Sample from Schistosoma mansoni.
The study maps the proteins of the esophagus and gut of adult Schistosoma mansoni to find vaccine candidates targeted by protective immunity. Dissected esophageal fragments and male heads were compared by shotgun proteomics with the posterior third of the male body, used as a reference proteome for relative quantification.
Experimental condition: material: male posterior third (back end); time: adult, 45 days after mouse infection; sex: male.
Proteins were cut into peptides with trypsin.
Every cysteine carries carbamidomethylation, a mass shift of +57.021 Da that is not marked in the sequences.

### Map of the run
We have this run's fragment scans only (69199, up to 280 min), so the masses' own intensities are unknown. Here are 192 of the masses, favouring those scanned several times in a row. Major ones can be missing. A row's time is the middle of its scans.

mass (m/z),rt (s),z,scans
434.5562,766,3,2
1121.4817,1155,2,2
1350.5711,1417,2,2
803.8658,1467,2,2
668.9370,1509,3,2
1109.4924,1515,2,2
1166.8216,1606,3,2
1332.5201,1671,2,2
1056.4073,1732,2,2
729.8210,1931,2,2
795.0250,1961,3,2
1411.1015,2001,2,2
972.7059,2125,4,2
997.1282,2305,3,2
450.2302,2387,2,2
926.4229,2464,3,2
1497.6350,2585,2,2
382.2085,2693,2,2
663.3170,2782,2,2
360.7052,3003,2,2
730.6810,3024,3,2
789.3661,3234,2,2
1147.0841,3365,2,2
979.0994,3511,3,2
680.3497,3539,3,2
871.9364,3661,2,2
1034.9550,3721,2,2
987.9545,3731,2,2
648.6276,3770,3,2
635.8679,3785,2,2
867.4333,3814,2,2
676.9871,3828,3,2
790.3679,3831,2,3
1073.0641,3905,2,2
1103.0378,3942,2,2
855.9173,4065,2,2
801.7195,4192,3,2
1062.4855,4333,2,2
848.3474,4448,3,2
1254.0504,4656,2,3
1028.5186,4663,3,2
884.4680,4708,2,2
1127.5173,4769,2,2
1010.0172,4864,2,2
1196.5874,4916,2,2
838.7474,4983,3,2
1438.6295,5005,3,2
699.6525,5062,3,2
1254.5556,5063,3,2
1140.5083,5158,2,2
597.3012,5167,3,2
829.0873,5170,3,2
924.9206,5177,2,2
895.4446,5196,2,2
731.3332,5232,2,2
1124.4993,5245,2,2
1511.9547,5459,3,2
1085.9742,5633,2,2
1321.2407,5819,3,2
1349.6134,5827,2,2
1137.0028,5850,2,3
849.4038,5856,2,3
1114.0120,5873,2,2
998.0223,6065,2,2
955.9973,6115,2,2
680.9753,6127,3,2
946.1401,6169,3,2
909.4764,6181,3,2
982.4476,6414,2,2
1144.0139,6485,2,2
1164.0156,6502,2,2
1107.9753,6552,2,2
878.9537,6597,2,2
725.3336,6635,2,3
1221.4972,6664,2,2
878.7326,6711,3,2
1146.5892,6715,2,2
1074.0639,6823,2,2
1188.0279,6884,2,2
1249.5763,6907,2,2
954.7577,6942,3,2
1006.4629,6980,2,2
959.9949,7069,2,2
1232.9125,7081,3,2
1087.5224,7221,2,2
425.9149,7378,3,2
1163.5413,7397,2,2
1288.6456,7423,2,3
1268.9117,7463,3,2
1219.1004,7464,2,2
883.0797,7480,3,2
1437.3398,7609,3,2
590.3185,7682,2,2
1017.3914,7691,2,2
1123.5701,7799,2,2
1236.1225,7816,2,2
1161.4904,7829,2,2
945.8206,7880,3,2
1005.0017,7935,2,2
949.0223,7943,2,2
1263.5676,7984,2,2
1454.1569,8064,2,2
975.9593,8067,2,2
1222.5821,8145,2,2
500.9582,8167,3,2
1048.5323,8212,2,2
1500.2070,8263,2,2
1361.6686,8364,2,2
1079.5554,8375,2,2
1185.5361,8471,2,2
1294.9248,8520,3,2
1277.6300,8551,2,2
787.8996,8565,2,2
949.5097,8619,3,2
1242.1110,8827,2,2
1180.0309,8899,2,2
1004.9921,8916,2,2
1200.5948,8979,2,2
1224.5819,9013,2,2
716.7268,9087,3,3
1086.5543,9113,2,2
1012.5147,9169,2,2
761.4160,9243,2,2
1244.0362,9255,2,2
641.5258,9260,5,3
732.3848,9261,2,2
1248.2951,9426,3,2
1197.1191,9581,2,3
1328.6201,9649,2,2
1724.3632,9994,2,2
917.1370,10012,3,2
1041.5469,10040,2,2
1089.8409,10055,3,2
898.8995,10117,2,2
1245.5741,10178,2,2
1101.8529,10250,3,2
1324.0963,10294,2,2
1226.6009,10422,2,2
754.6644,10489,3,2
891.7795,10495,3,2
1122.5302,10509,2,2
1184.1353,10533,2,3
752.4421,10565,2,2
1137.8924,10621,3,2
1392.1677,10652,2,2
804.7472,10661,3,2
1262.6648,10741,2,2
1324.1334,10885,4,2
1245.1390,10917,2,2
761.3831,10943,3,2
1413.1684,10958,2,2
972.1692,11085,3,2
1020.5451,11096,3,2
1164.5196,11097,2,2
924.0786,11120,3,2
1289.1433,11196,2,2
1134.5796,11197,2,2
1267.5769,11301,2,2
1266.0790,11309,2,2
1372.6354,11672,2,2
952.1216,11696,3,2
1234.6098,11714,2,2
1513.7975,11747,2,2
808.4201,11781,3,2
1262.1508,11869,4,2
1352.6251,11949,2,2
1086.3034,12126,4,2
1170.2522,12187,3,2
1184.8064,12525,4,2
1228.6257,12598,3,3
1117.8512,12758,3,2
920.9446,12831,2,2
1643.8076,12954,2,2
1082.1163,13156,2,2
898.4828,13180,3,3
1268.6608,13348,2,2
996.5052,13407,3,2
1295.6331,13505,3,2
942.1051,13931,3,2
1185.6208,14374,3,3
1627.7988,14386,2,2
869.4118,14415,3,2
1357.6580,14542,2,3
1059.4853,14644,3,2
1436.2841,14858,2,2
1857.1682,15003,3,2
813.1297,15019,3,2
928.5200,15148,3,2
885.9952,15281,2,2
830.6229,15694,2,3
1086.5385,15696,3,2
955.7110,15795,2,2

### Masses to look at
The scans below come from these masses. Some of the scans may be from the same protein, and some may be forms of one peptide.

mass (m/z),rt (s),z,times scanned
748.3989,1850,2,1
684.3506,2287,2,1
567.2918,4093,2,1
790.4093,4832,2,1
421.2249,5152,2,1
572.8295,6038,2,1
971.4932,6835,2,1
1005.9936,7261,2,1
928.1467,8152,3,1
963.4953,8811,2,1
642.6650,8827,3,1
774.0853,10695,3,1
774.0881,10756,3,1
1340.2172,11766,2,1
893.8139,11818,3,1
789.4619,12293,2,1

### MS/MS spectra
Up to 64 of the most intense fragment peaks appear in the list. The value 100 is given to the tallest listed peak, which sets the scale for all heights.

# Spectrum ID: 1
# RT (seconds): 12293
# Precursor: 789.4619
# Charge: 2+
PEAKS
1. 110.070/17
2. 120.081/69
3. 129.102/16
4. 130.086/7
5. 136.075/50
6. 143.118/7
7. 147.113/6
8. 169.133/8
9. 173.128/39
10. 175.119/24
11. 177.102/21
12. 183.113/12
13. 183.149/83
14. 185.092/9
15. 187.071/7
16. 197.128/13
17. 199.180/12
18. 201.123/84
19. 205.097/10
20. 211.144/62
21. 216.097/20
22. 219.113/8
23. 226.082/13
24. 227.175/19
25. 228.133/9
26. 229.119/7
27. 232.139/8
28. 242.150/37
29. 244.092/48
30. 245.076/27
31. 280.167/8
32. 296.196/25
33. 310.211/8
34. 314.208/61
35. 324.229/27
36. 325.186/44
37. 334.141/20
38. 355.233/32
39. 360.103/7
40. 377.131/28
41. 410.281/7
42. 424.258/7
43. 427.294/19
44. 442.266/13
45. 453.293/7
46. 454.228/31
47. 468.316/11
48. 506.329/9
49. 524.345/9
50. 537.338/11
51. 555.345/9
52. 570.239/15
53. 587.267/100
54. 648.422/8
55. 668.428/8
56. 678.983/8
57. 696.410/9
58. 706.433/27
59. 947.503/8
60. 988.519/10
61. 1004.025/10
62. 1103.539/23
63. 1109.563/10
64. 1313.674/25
What each peak is:
173.128,a2
183.113,b2-H2O
201.123,b2
245.076,y2-H2O
296.196,b3-H2O
314.208,b3
324.229,int LPL
325.186,int PIN
355.233,int ILQ
360.103,y3-NH3
377.131,y3
427.294,b4
454.228,int PINE
468.316,int IILQ
537.338,b5-H2O
555.345,b5
570.239,y5-NH3
587.267,y5
668.428,b6
First choice: SIILQLPLIPINED
P(correct): 0.99
From: NDK domain-containing protein (G4V6P7)

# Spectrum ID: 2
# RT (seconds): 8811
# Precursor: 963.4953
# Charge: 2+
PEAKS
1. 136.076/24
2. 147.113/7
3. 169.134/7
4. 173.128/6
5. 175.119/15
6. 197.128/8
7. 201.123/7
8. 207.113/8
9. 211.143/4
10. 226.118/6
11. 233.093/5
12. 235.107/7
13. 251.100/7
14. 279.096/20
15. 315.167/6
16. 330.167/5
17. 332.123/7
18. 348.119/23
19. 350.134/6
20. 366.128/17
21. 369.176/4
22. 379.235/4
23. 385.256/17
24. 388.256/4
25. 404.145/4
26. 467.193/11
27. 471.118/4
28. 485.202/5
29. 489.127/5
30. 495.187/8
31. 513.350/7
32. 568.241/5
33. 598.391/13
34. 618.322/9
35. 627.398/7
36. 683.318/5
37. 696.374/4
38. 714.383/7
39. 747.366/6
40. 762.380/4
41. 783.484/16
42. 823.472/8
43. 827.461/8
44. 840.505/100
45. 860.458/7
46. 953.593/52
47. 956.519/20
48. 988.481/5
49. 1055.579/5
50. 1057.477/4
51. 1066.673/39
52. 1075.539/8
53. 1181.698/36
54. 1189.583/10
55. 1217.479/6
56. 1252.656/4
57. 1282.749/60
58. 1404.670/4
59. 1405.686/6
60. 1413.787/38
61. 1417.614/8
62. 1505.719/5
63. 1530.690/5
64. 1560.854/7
What each peak is:
136.076,immonium Y
175.119,y1
207.113,int SF-CO
211.143,int PL
233.093,int MT
235.107,int SF
251.100,a2
279.096,b2
330.167,int TDL
332.123,int DSF-H2O
348.119,b3-H2O
350.134,int DSF
366.128,b3
385.256,y3
467.193,int SFMT
495.187,b4-H2O
513.350,y4
627.398,y5
783.484,y7
823.472,y8-NH3
840.505,y8
953.593,y9
1066.673,y10
1181.698,y11
1282.749,y12
1413.787,y13
1560.854,y14
First choice: YDSFMTDLIGGVNKPLR
P(correct): 0.99
From: Cytochrome c oxidase subunit 2 (CO2, Q9MD49)

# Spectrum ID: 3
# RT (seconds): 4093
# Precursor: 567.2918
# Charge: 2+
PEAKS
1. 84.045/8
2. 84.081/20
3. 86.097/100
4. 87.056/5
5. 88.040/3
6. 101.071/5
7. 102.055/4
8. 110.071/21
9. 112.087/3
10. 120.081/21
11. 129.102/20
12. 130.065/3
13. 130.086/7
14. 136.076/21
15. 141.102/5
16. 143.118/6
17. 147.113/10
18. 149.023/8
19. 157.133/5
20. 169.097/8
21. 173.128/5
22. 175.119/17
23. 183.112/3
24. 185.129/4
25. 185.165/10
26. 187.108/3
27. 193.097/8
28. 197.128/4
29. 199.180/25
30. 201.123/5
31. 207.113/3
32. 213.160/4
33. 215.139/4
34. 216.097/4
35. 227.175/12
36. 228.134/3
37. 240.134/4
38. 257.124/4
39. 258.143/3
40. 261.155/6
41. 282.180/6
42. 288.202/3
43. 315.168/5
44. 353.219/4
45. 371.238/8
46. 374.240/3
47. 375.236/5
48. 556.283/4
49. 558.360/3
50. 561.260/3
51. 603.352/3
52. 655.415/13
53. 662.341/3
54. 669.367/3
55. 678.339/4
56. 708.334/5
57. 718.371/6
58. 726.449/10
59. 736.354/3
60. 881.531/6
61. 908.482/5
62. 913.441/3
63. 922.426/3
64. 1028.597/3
What each peak is:
86.097,immonium L/I
87.056,a1
88.040,immonium D
112.087,immonium R-NH3
175.119,y1
228.134,b2
288.202,y2
375.236,y3
718.371,y6
First choice: NLTSDLDSLR
P(correct): 0.50
Next best: TNTVDLDSLR (confidence 0.20); something unlisted (confidence 0.30)
From: Paramyosin (A0A3Q0KIP4), if the peptide is right

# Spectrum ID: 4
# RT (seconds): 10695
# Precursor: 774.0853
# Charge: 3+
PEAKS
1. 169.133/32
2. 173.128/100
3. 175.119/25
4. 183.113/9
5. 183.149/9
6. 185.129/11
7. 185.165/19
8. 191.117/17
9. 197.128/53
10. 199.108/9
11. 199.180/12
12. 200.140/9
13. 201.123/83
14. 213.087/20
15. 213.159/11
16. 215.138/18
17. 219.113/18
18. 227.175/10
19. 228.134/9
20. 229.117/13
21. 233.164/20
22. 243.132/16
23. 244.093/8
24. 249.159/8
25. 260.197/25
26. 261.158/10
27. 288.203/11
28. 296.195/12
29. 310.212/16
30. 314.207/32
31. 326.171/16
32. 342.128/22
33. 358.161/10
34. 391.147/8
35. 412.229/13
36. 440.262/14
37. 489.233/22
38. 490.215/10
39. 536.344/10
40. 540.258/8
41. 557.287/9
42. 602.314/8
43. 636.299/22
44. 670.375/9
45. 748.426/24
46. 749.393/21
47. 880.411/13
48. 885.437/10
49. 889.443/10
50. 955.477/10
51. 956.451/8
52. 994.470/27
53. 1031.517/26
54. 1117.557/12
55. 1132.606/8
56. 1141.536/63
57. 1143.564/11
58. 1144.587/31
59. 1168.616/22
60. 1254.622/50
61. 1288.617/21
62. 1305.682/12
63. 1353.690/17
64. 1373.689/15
What each peak is:
173.128,a2
183.113,b2-H2O
201.123,b2
260.197,y2
296.195,b3-H2O
314.207,b3
326.171,int PDL
391.147,int TSSD
489.233,int PDLY
536.344,y4
602.314,int PDLYI
670.375,b7-H2O
748.426,y6
1168.616,y10
1305.682,y11
First choice: SLLVTSSDVIHSFSVPDLYIK
P(correct): 0.90
From: Cytochrome c oxidase subunit 2 (CO2, Q9MD49)

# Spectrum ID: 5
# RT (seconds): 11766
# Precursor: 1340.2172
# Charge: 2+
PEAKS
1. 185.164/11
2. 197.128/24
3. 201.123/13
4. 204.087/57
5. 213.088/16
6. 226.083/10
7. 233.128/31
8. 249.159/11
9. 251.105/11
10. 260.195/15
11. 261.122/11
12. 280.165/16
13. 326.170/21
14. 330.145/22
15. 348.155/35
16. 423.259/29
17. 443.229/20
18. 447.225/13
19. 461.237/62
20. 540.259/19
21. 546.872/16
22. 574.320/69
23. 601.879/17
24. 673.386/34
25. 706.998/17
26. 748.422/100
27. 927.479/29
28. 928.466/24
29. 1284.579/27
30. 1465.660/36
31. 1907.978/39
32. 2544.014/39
Against scan 4, the neutral mass is about 359.19 Da heavier. Recurring here: scan 4's y2 and y6. Shifted by that mass: that scan's b3 to 673.386 (b6 here).
What each peak is:
197.128,b2
260.195,y2
326.170,int PDL
330.145,int PYS-H2O
348.155,int PYS
423.259,y3
447.225,b4
461.237,int PYSL
574.320,int PYSLL
673.386,b6
748.422,y6
1907.978,y17
First choice: VPYSLLVTSSDVIHSFSVPDLYIK
P(correct): 0.90
From: Cytochrome c oxidase subunit 2 (CO2, Q9MD49)

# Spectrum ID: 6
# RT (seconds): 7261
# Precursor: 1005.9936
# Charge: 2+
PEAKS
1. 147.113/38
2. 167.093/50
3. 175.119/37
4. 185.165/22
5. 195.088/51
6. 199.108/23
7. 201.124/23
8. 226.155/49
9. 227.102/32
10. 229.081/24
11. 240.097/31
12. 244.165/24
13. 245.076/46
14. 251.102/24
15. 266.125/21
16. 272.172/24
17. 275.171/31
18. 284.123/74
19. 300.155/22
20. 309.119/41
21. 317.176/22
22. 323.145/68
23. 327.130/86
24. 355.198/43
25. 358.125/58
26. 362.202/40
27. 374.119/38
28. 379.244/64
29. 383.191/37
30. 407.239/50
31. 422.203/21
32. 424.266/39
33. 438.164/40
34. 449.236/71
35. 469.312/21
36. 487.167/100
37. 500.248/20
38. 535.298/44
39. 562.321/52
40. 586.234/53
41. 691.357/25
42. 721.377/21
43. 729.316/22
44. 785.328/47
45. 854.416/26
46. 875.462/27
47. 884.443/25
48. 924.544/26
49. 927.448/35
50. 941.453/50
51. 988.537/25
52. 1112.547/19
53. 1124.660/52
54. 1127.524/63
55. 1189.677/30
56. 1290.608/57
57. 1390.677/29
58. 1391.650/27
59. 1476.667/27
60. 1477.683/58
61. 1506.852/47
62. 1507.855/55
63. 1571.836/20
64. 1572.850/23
What each peak is:
147.113,y1
185.165,a2
201.124,y2-NH3
275.171,y3
323.145,int GHQ
362.202,y4
379.244,a4
407.239,b4
449.236,y5
535.298,b5
562.321,y6
691.357,y7
721.377,b6
854.416,y8
884.443,b7
941.453,y9
1127.524,y10
1290.608,y11
1476.667,y12
First choice: VIGHQWYWSYELSSGAK
P(correct): 0.99
From: Cytochrome c oxidase subunit 2 (CO2, Q9MD49)

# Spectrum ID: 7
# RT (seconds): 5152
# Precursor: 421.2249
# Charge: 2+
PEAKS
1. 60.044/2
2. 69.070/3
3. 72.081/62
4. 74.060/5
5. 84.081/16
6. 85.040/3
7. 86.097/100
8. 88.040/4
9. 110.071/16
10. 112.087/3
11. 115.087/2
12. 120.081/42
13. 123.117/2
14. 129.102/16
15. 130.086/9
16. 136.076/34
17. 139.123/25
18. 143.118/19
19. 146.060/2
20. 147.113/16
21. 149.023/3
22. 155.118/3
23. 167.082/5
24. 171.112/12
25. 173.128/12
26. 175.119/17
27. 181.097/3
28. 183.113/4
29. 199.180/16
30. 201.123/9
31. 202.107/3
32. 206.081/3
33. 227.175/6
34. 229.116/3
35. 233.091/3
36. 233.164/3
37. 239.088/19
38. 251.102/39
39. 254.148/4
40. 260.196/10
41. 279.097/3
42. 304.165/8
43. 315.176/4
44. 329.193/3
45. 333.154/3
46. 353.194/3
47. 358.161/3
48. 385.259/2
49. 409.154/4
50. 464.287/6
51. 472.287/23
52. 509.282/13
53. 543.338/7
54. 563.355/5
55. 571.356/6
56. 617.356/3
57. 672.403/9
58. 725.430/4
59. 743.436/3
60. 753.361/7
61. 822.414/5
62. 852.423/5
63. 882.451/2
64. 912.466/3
What each peak is:
72.081,immonium V
84.081,immonium K-NH3
86.097,immonium L/I
88.040,a1
120.081,immonium F
129.102,y1-H2O
130.086,y1-NH3
136.076,immonium Y
147.113,y1
251.102,a2
260.196,y2
279.097,b2
304.165,int VGF
464.287,y4
563.355,y5
First choice: DYVGFLK
P(correct): 0.90
From: NDK domain-containing protein (G4V6P7)
Likely also present: VATVSLPR, charge 2, m/z 421.76; its peaks: b2 171.112, y1 175.119, y4 472.287, y5 571.356, y6 672.403, y7 743.436

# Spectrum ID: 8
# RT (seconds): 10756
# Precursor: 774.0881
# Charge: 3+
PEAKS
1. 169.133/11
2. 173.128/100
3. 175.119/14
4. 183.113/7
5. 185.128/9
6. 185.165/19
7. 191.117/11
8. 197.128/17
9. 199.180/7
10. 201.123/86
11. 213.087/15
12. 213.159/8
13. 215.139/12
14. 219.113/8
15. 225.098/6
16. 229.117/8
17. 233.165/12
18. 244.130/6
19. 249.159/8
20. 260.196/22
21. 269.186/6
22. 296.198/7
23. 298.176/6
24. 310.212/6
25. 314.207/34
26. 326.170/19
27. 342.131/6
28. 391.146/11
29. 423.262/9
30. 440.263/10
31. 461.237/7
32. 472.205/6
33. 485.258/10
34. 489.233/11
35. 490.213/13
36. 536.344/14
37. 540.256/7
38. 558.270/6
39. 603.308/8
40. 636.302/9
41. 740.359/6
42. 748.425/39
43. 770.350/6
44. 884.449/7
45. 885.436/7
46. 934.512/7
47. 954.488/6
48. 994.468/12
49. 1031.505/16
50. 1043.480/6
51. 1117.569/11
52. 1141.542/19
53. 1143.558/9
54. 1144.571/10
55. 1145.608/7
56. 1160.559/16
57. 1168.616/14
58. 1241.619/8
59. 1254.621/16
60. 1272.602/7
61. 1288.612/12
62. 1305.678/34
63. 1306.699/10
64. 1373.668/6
The same precursor as scan 4. The peaks in common include scan 4's b2, b3, y2, y4, y6, y10 and y11.
What each peak is:
169.133,int VP-CO
173.128,a2
183.113,b2-H2O
185.165,int LV-CO
197.128,int VP
201.123,b2
213.087,int PD
213.159,int LV
225.098,int HS
229.117,int DL
260.196,y2
296.198,b3-H2O
314.207,b3
326.170,int PDL
391.146,int TSSD
423.262,y3
489.233,int PDLY
536.344,y4
748.425,y6
934.512,y8
954.488,y17(2+)
1168.616,y10
1305.678,y11
First choice: SLLVTSSDVIHSFSVPDLYIK
P(correct): 0.99
From: Cytochrome c oxidase subunit 2 (CO2, Q9MD49)

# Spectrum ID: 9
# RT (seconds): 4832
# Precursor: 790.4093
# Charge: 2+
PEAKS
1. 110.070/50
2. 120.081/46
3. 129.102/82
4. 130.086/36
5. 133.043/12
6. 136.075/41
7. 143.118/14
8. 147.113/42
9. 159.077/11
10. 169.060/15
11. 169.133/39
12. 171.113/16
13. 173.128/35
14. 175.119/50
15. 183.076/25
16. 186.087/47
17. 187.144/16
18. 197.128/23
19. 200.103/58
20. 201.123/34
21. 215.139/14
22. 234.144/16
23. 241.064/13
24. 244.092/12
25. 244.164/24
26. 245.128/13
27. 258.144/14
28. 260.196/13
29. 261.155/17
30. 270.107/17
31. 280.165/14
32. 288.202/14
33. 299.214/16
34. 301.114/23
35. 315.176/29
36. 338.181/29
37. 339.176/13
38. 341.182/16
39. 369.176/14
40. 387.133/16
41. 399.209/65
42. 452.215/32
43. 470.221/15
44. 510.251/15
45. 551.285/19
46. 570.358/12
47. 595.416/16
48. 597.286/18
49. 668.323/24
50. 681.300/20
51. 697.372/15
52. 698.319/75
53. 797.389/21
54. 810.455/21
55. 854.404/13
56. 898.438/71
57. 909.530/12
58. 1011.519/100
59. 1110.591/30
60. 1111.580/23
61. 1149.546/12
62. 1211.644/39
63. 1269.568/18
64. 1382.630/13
What each peak is:
110.070,immonium H
175.119,y1
245.128,y2-NH3
399.209,y3
452.215,b5-NH3
551.285,b6-NH3
681.300,y6-NH3
698.319,y6
797.389,y7
898.438,y8
1011.519,y9
1110.591,y10
1211.644,y11
First choice: NGPVTVITVPSDHSR isolated at M+1
P(correct): 0.90
From: Expressed conserved protein (G4LX32)

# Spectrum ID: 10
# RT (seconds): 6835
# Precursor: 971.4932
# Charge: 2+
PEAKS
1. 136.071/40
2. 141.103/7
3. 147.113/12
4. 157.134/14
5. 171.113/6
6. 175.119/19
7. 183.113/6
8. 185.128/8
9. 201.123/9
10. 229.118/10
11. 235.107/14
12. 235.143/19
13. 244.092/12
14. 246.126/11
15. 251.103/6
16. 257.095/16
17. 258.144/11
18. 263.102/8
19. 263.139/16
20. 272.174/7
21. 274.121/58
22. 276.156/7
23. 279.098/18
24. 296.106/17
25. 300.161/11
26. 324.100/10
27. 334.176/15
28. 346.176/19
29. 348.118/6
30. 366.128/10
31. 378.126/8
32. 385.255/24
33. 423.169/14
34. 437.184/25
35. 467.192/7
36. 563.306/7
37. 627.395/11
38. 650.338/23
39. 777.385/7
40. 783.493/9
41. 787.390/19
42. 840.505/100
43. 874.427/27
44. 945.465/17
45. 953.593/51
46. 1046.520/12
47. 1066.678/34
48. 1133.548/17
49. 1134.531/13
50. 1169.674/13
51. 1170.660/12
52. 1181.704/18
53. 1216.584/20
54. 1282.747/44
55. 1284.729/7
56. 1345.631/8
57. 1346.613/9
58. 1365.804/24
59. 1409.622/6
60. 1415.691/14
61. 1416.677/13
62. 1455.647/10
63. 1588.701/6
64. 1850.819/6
Compared with scan 2, the neutral mass is about 16.00 Da heavier. Recurring here: that scan's y3, y5, y7, y8, y9, y10, y11 and y12.
What each peak is:
175.119,y1
251.103,a2
279.098,b2
348.118,b3-H2O
366.128,b3
385.255,y3
627.395,y5
783.493,y7
840.505,y8
953.593,y9
1066.678,y10
1181.704,y11
1282.747,y12
First choice: YDSFM(ox)TDLIGGVNKPLR
P(correct): 0.99
From: Cytochrome c oxidase subunit 2 (CO2, Q9MD49)

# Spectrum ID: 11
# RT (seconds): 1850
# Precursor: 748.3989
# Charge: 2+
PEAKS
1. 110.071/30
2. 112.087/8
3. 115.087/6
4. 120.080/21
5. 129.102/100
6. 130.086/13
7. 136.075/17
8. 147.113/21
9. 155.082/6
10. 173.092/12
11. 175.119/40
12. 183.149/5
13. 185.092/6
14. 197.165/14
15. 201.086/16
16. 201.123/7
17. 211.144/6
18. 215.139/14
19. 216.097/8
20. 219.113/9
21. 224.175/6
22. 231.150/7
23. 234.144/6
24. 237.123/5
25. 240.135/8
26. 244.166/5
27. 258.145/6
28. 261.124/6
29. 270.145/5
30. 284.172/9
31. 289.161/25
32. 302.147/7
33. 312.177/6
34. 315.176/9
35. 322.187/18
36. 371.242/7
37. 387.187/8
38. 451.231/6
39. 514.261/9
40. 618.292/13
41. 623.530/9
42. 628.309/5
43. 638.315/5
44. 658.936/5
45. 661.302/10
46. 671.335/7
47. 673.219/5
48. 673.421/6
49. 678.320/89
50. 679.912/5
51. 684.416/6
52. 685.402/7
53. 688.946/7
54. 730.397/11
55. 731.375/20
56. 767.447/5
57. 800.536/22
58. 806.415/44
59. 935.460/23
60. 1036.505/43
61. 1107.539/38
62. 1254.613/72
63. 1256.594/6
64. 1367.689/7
What each peak is:
112.087,immonium R-NH3
120.080,immonium F
136.075,immonium Y
155.082,int AT-H2O
173.092,int AT
175.119,y1
219.113,int FA
224.175,b2-H2O
240.135,int EK-H2O
258.145,int EK
261.124,int PY
289.161,y3
371.242,b3-H2O
678.320,y6
806.415,y7
935.460,y8
1036.505,y9
1107.539,y10
1254.613,y11
1367.689,y12
First choice: KIFATEKPYEGGR
P(correct): 0.99
From: NADH dehydrogenase [ubiquinone] iron-sulfur protein 5 (G4VNQ8)

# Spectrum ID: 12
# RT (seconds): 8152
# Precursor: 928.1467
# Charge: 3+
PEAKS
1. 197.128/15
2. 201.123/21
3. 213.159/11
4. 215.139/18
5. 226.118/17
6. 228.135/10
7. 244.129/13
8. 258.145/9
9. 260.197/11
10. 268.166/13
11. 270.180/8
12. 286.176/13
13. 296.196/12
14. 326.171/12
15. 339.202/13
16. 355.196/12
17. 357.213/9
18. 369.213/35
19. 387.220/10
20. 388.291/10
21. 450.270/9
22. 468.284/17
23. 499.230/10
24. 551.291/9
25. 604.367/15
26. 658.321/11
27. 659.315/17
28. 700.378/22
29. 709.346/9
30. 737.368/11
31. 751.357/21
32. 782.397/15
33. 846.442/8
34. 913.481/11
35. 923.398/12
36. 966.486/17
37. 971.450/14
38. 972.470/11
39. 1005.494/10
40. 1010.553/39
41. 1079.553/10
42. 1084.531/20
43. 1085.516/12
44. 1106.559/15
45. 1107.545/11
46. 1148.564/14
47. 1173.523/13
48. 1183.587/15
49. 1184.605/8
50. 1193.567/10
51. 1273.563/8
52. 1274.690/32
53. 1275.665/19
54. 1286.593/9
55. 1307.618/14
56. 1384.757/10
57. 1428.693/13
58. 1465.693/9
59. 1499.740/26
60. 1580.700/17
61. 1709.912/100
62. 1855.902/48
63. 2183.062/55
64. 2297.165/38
What each peak is:
228.135,int LGG
260.197,y2
268.166,b3-H2O
270.180,int VLG
286.176,b3
326.171,int DPI
357.213,int DKL
369.213,b4-H2O
387.220,b4
388.291,y3
468.284,b5-H2O
604.367,y5
700.378,int PIDFAR
1010.553,y9
1148.564,y21(2+)
1384.757,y12
1709.912,y15
2183.062,y20
First choice: TALTVLGGEDDPIDFARPPPDTDKLK isolated at M+1
P(correct): 0.85
Next best: something unlisted (confidence 0.15)
From: NDK domain-containing protein (G4V6P7)

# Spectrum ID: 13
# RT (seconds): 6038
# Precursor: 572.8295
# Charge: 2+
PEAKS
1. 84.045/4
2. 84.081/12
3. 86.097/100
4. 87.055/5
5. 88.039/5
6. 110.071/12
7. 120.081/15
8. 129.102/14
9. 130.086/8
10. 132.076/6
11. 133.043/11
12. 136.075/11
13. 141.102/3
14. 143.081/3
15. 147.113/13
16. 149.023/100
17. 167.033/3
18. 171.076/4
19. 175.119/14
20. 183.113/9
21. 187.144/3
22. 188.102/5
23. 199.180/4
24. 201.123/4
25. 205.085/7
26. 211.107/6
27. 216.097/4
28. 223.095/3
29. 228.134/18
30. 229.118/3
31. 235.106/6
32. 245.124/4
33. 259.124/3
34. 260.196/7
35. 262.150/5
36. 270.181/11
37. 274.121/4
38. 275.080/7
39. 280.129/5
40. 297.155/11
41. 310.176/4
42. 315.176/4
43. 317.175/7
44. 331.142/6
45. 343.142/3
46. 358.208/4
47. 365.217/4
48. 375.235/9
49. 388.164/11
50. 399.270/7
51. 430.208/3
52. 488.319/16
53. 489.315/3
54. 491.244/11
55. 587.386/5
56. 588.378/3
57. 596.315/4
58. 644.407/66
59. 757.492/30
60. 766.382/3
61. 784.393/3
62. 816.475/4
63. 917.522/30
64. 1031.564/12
What each peak is:
86.097,immonium L/I
87.055,immonium N
133.043,immonium C(cam)
175.119,y1
183.113,int LS-H2O
201.123,int LS
211.107,b2-NH3
228.134,b2
245.124,y2-NH3
262.150,y2
270.181,int LGV
274.121,int CL
275.080,int NC
331.142,int CLG
358.208,y3-NH3
375.235,y3
388.164,b3
430.208,int CLGV
488.319,y4
587.386,y5
644.407,y6
757.492,y7
917.522,y8
1031.564,y9
First choice: INCLGVILSR
P(correct): 0.99
From: Cytochrome c oxidase subunit 2 (CO2, Q9MD49)

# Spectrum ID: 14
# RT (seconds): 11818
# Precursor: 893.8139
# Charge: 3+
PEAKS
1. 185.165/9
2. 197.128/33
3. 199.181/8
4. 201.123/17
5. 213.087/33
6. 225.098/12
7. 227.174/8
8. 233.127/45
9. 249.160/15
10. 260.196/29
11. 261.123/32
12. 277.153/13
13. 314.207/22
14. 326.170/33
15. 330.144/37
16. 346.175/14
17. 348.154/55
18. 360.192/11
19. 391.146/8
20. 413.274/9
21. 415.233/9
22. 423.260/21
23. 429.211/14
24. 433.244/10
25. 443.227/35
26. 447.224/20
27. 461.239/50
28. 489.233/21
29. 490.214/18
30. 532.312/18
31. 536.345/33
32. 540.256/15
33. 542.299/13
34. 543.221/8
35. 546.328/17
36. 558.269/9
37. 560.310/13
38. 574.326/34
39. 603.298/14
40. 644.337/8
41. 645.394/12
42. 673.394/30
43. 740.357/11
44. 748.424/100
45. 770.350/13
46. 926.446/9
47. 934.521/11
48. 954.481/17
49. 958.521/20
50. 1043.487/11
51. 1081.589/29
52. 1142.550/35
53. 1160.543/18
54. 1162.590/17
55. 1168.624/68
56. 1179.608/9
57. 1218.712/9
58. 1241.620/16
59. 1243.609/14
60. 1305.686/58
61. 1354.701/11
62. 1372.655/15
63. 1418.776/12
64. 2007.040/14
Same neutral mass as scan 5, in a different charge state. Recurring here: that scan's b2, b4, b6, y2, y3 and y6.
What each peak is:
197.128,b2
260.196,y2
314.207,int SLL
326.170,int PDL
330.144,int PYS-H2O
348.154,int PYS
360.192,b3
391.146,int TSSD
413.274,int SLLV
423.260,y3
429.211,b4-H2O
447.224,b4
461.239,int PYSL
489.233,int PDLY
532.312,a5
536.345,y4
542.299,b5-H2O
560.310,b5
574.326,int PYSLL
644.337,y11-H2O(2+)
645.394,a6
673.394,b6
748.424,y6
934.521,y8
954.481,y17(2+)
1081.589,y9
1162.590,b11
1168.624,y10
1305.686,y11
1418.776,y12
2007.040,y18
First choice: VPYSLLVTSSDVIHSFSVPDLYIK
P(correct): 0.99
From: Cytochrome c oxidase subunit 2 (CO2, Q9MD49)

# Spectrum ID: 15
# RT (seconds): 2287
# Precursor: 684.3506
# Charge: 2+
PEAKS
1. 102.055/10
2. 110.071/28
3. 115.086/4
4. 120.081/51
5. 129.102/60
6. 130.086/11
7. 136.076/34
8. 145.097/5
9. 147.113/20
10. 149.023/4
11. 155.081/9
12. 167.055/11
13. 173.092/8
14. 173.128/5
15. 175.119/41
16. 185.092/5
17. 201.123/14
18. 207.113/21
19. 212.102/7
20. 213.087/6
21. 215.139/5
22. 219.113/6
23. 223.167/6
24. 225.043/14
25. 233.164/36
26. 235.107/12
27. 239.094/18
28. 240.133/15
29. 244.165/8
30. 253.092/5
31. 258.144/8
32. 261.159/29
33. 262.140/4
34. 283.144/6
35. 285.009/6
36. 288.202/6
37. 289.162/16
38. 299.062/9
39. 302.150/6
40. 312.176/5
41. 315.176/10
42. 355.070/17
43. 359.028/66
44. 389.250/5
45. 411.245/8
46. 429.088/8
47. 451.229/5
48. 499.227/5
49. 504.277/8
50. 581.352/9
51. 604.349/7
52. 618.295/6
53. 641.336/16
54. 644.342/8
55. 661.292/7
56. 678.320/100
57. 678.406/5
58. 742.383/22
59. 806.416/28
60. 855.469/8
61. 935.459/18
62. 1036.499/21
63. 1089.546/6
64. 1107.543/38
Against scan 11, the neutral mass is about 128.10 Da lighter. The peaks in common include scan 11's y1, y3, y6, y7, y8, y9 and y10.
What each peak is:
102.055,immonium E
120.081,immonium F
136.076,immonium Y
145.097,int AT-CO
155.081,int AT-H2O
173.092,int AT
175.119,y1
219.113,int FA
233.164,a2
240.133,int EK-H2O
258.144,int EK
261.159,b2
289.162,y3
661.292,y6-NH3
678.320,y6
806.416,y7
935.459,y8
1036.499,y9
1107.543,y10
First choice: IFATEKPYEGGR
P(correct): 0.99
From: NADH dehydrogenase [ubiquinone] iron-sulfur protein 5 (G4VNQ8)

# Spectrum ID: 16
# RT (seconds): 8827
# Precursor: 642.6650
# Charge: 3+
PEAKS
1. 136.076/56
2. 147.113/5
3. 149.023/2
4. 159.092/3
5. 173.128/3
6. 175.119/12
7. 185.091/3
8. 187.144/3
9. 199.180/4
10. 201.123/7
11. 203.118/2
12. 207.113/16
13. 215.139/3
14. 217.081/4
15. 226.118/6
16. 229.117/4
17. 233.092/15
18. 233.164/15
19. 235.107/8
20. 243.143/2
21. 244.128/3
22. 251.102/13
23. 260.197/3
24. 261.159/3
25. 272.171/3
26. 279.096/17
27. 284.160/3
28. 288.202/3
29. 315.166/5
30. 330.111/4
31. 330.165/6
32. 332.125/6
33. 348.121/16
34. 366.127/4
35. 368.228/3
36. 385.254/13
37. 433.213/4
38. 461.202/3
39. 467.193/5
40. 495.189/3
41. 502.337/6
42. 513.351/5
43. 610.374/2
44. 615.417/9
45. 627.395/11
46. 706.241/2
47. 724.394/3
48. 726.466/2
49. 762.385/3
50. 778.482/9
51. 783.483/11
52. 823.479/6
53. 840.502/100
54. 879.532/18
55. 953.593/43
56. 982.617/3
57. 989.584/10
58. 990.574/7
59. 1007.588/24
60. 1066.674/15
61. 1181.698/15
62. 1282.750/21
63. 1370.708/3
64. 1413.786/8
The same neutral mass as scan 2, in a different charge state and at about the same time. Shared peaks include that scan's y5, y7, y8, y9, y10, y11, y12 and y13.
What each peak is:
136.076,immonium Y
175.119,y1
201.123,int DL-CO
207.113,int SF-CO
217.081,int TD
229.117,int DL
235.107,int SF
243.143,int NK
251.102,a2
279.096,b2
288.202,y2
330.165,int TDL
348.121,b3-H2O
366.127,b3
368.228,y3-NH3
385.254,y3
467.193,int SFMT
495.189,b4-H2O
513.351,y4
610.374,y5-NH3
627.395,y5
726.466,y6
783.483,y7
823.479,y8-NH3
840.502,y8
953.593,y9
1066.674,y10
1181.698,y11
1282.750,y12
1413.786,y13
First choice: YDSFMTDLIGGVNKPLR
P(correct): 0.99
From: Cytochrome c oxidase subunit 2 (CO2, Q9MD49)

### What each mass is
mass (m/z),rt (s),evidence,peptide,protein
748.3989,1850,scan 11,KIFATEKPYEGGR,NADH dehydrogenase [ubiquinone] iron-sulfur protein 5 (G4VNQ8)
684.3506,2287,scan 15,IFATEKPYEGGR,NADH dehydrogenase [ubiquinone] iron-sulfur protein 5 (G4VNQ8)
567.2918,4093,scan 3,NLTSDLDSLR (uncertain),"Paramyosin (A0A3Q0KIP4), if the peptide is right"
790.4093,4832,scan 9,NGPVTVITVPSDHSR isolated at M+1,Expressed conserved protein (G4LX32)
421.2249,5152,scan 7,DYVGFLK,NDK domain-containing protein (G4V6P7)
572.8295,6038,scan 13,INCLGVILSR,CO2
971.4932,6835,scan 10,YDSFM(ox)TDLIGGVNKPLR,CO2
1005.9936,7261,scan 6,VIGHQWYWSYELSSGAK,CO2
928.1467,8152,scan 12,TALTVLGGEDDPIDFARPPPDTDKLK isolated at M+1,NDK domain-containing protein (G4V6P7)
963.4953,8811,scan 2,YDSFMTDLIGGVNKPLR,CO2
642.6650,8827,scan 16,YDSFMTDLIGGVNKPLR,CO2
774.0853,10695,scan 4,SLLVTSSDVIHSFSVPDLYIK,CO2
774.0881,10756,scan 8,SLLVTSSDVIHSFSVPDLYIK,CO2
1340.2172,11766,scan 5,VPYSLLVTSSDVIHSFSVPDLYIK,CO2
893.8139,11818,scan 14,VPYSLLVTSSDVIHSFSVPDLYIK,CO2
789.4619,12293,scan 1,SIILQLPLIPINED,NDK domain-containing protein (G4V6P7)

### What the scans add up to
- Scans 1, 7 and 12: 3 peptides of NDK domain-containing protein (G4V6P7). These scans cover residues 117-123, 456-481 and 593-606 of its 606 residues.
- Scans 2, 4, 5, 6, 8, 10, 13, 14 and 16: 5 peptides of Cytochrome c oxidase subunit 2 (CO2, Q9MD49). These scans cover residues 88-121, 126-149 and 157-166 of its 197 residues.
- Scans 11 and 15: 2 peptides of NADH dehydrogenase [ubiquinone] iron-sulfur protein 5 (G4VNQ8). These scans cover residues 45-57 of its 169 residues.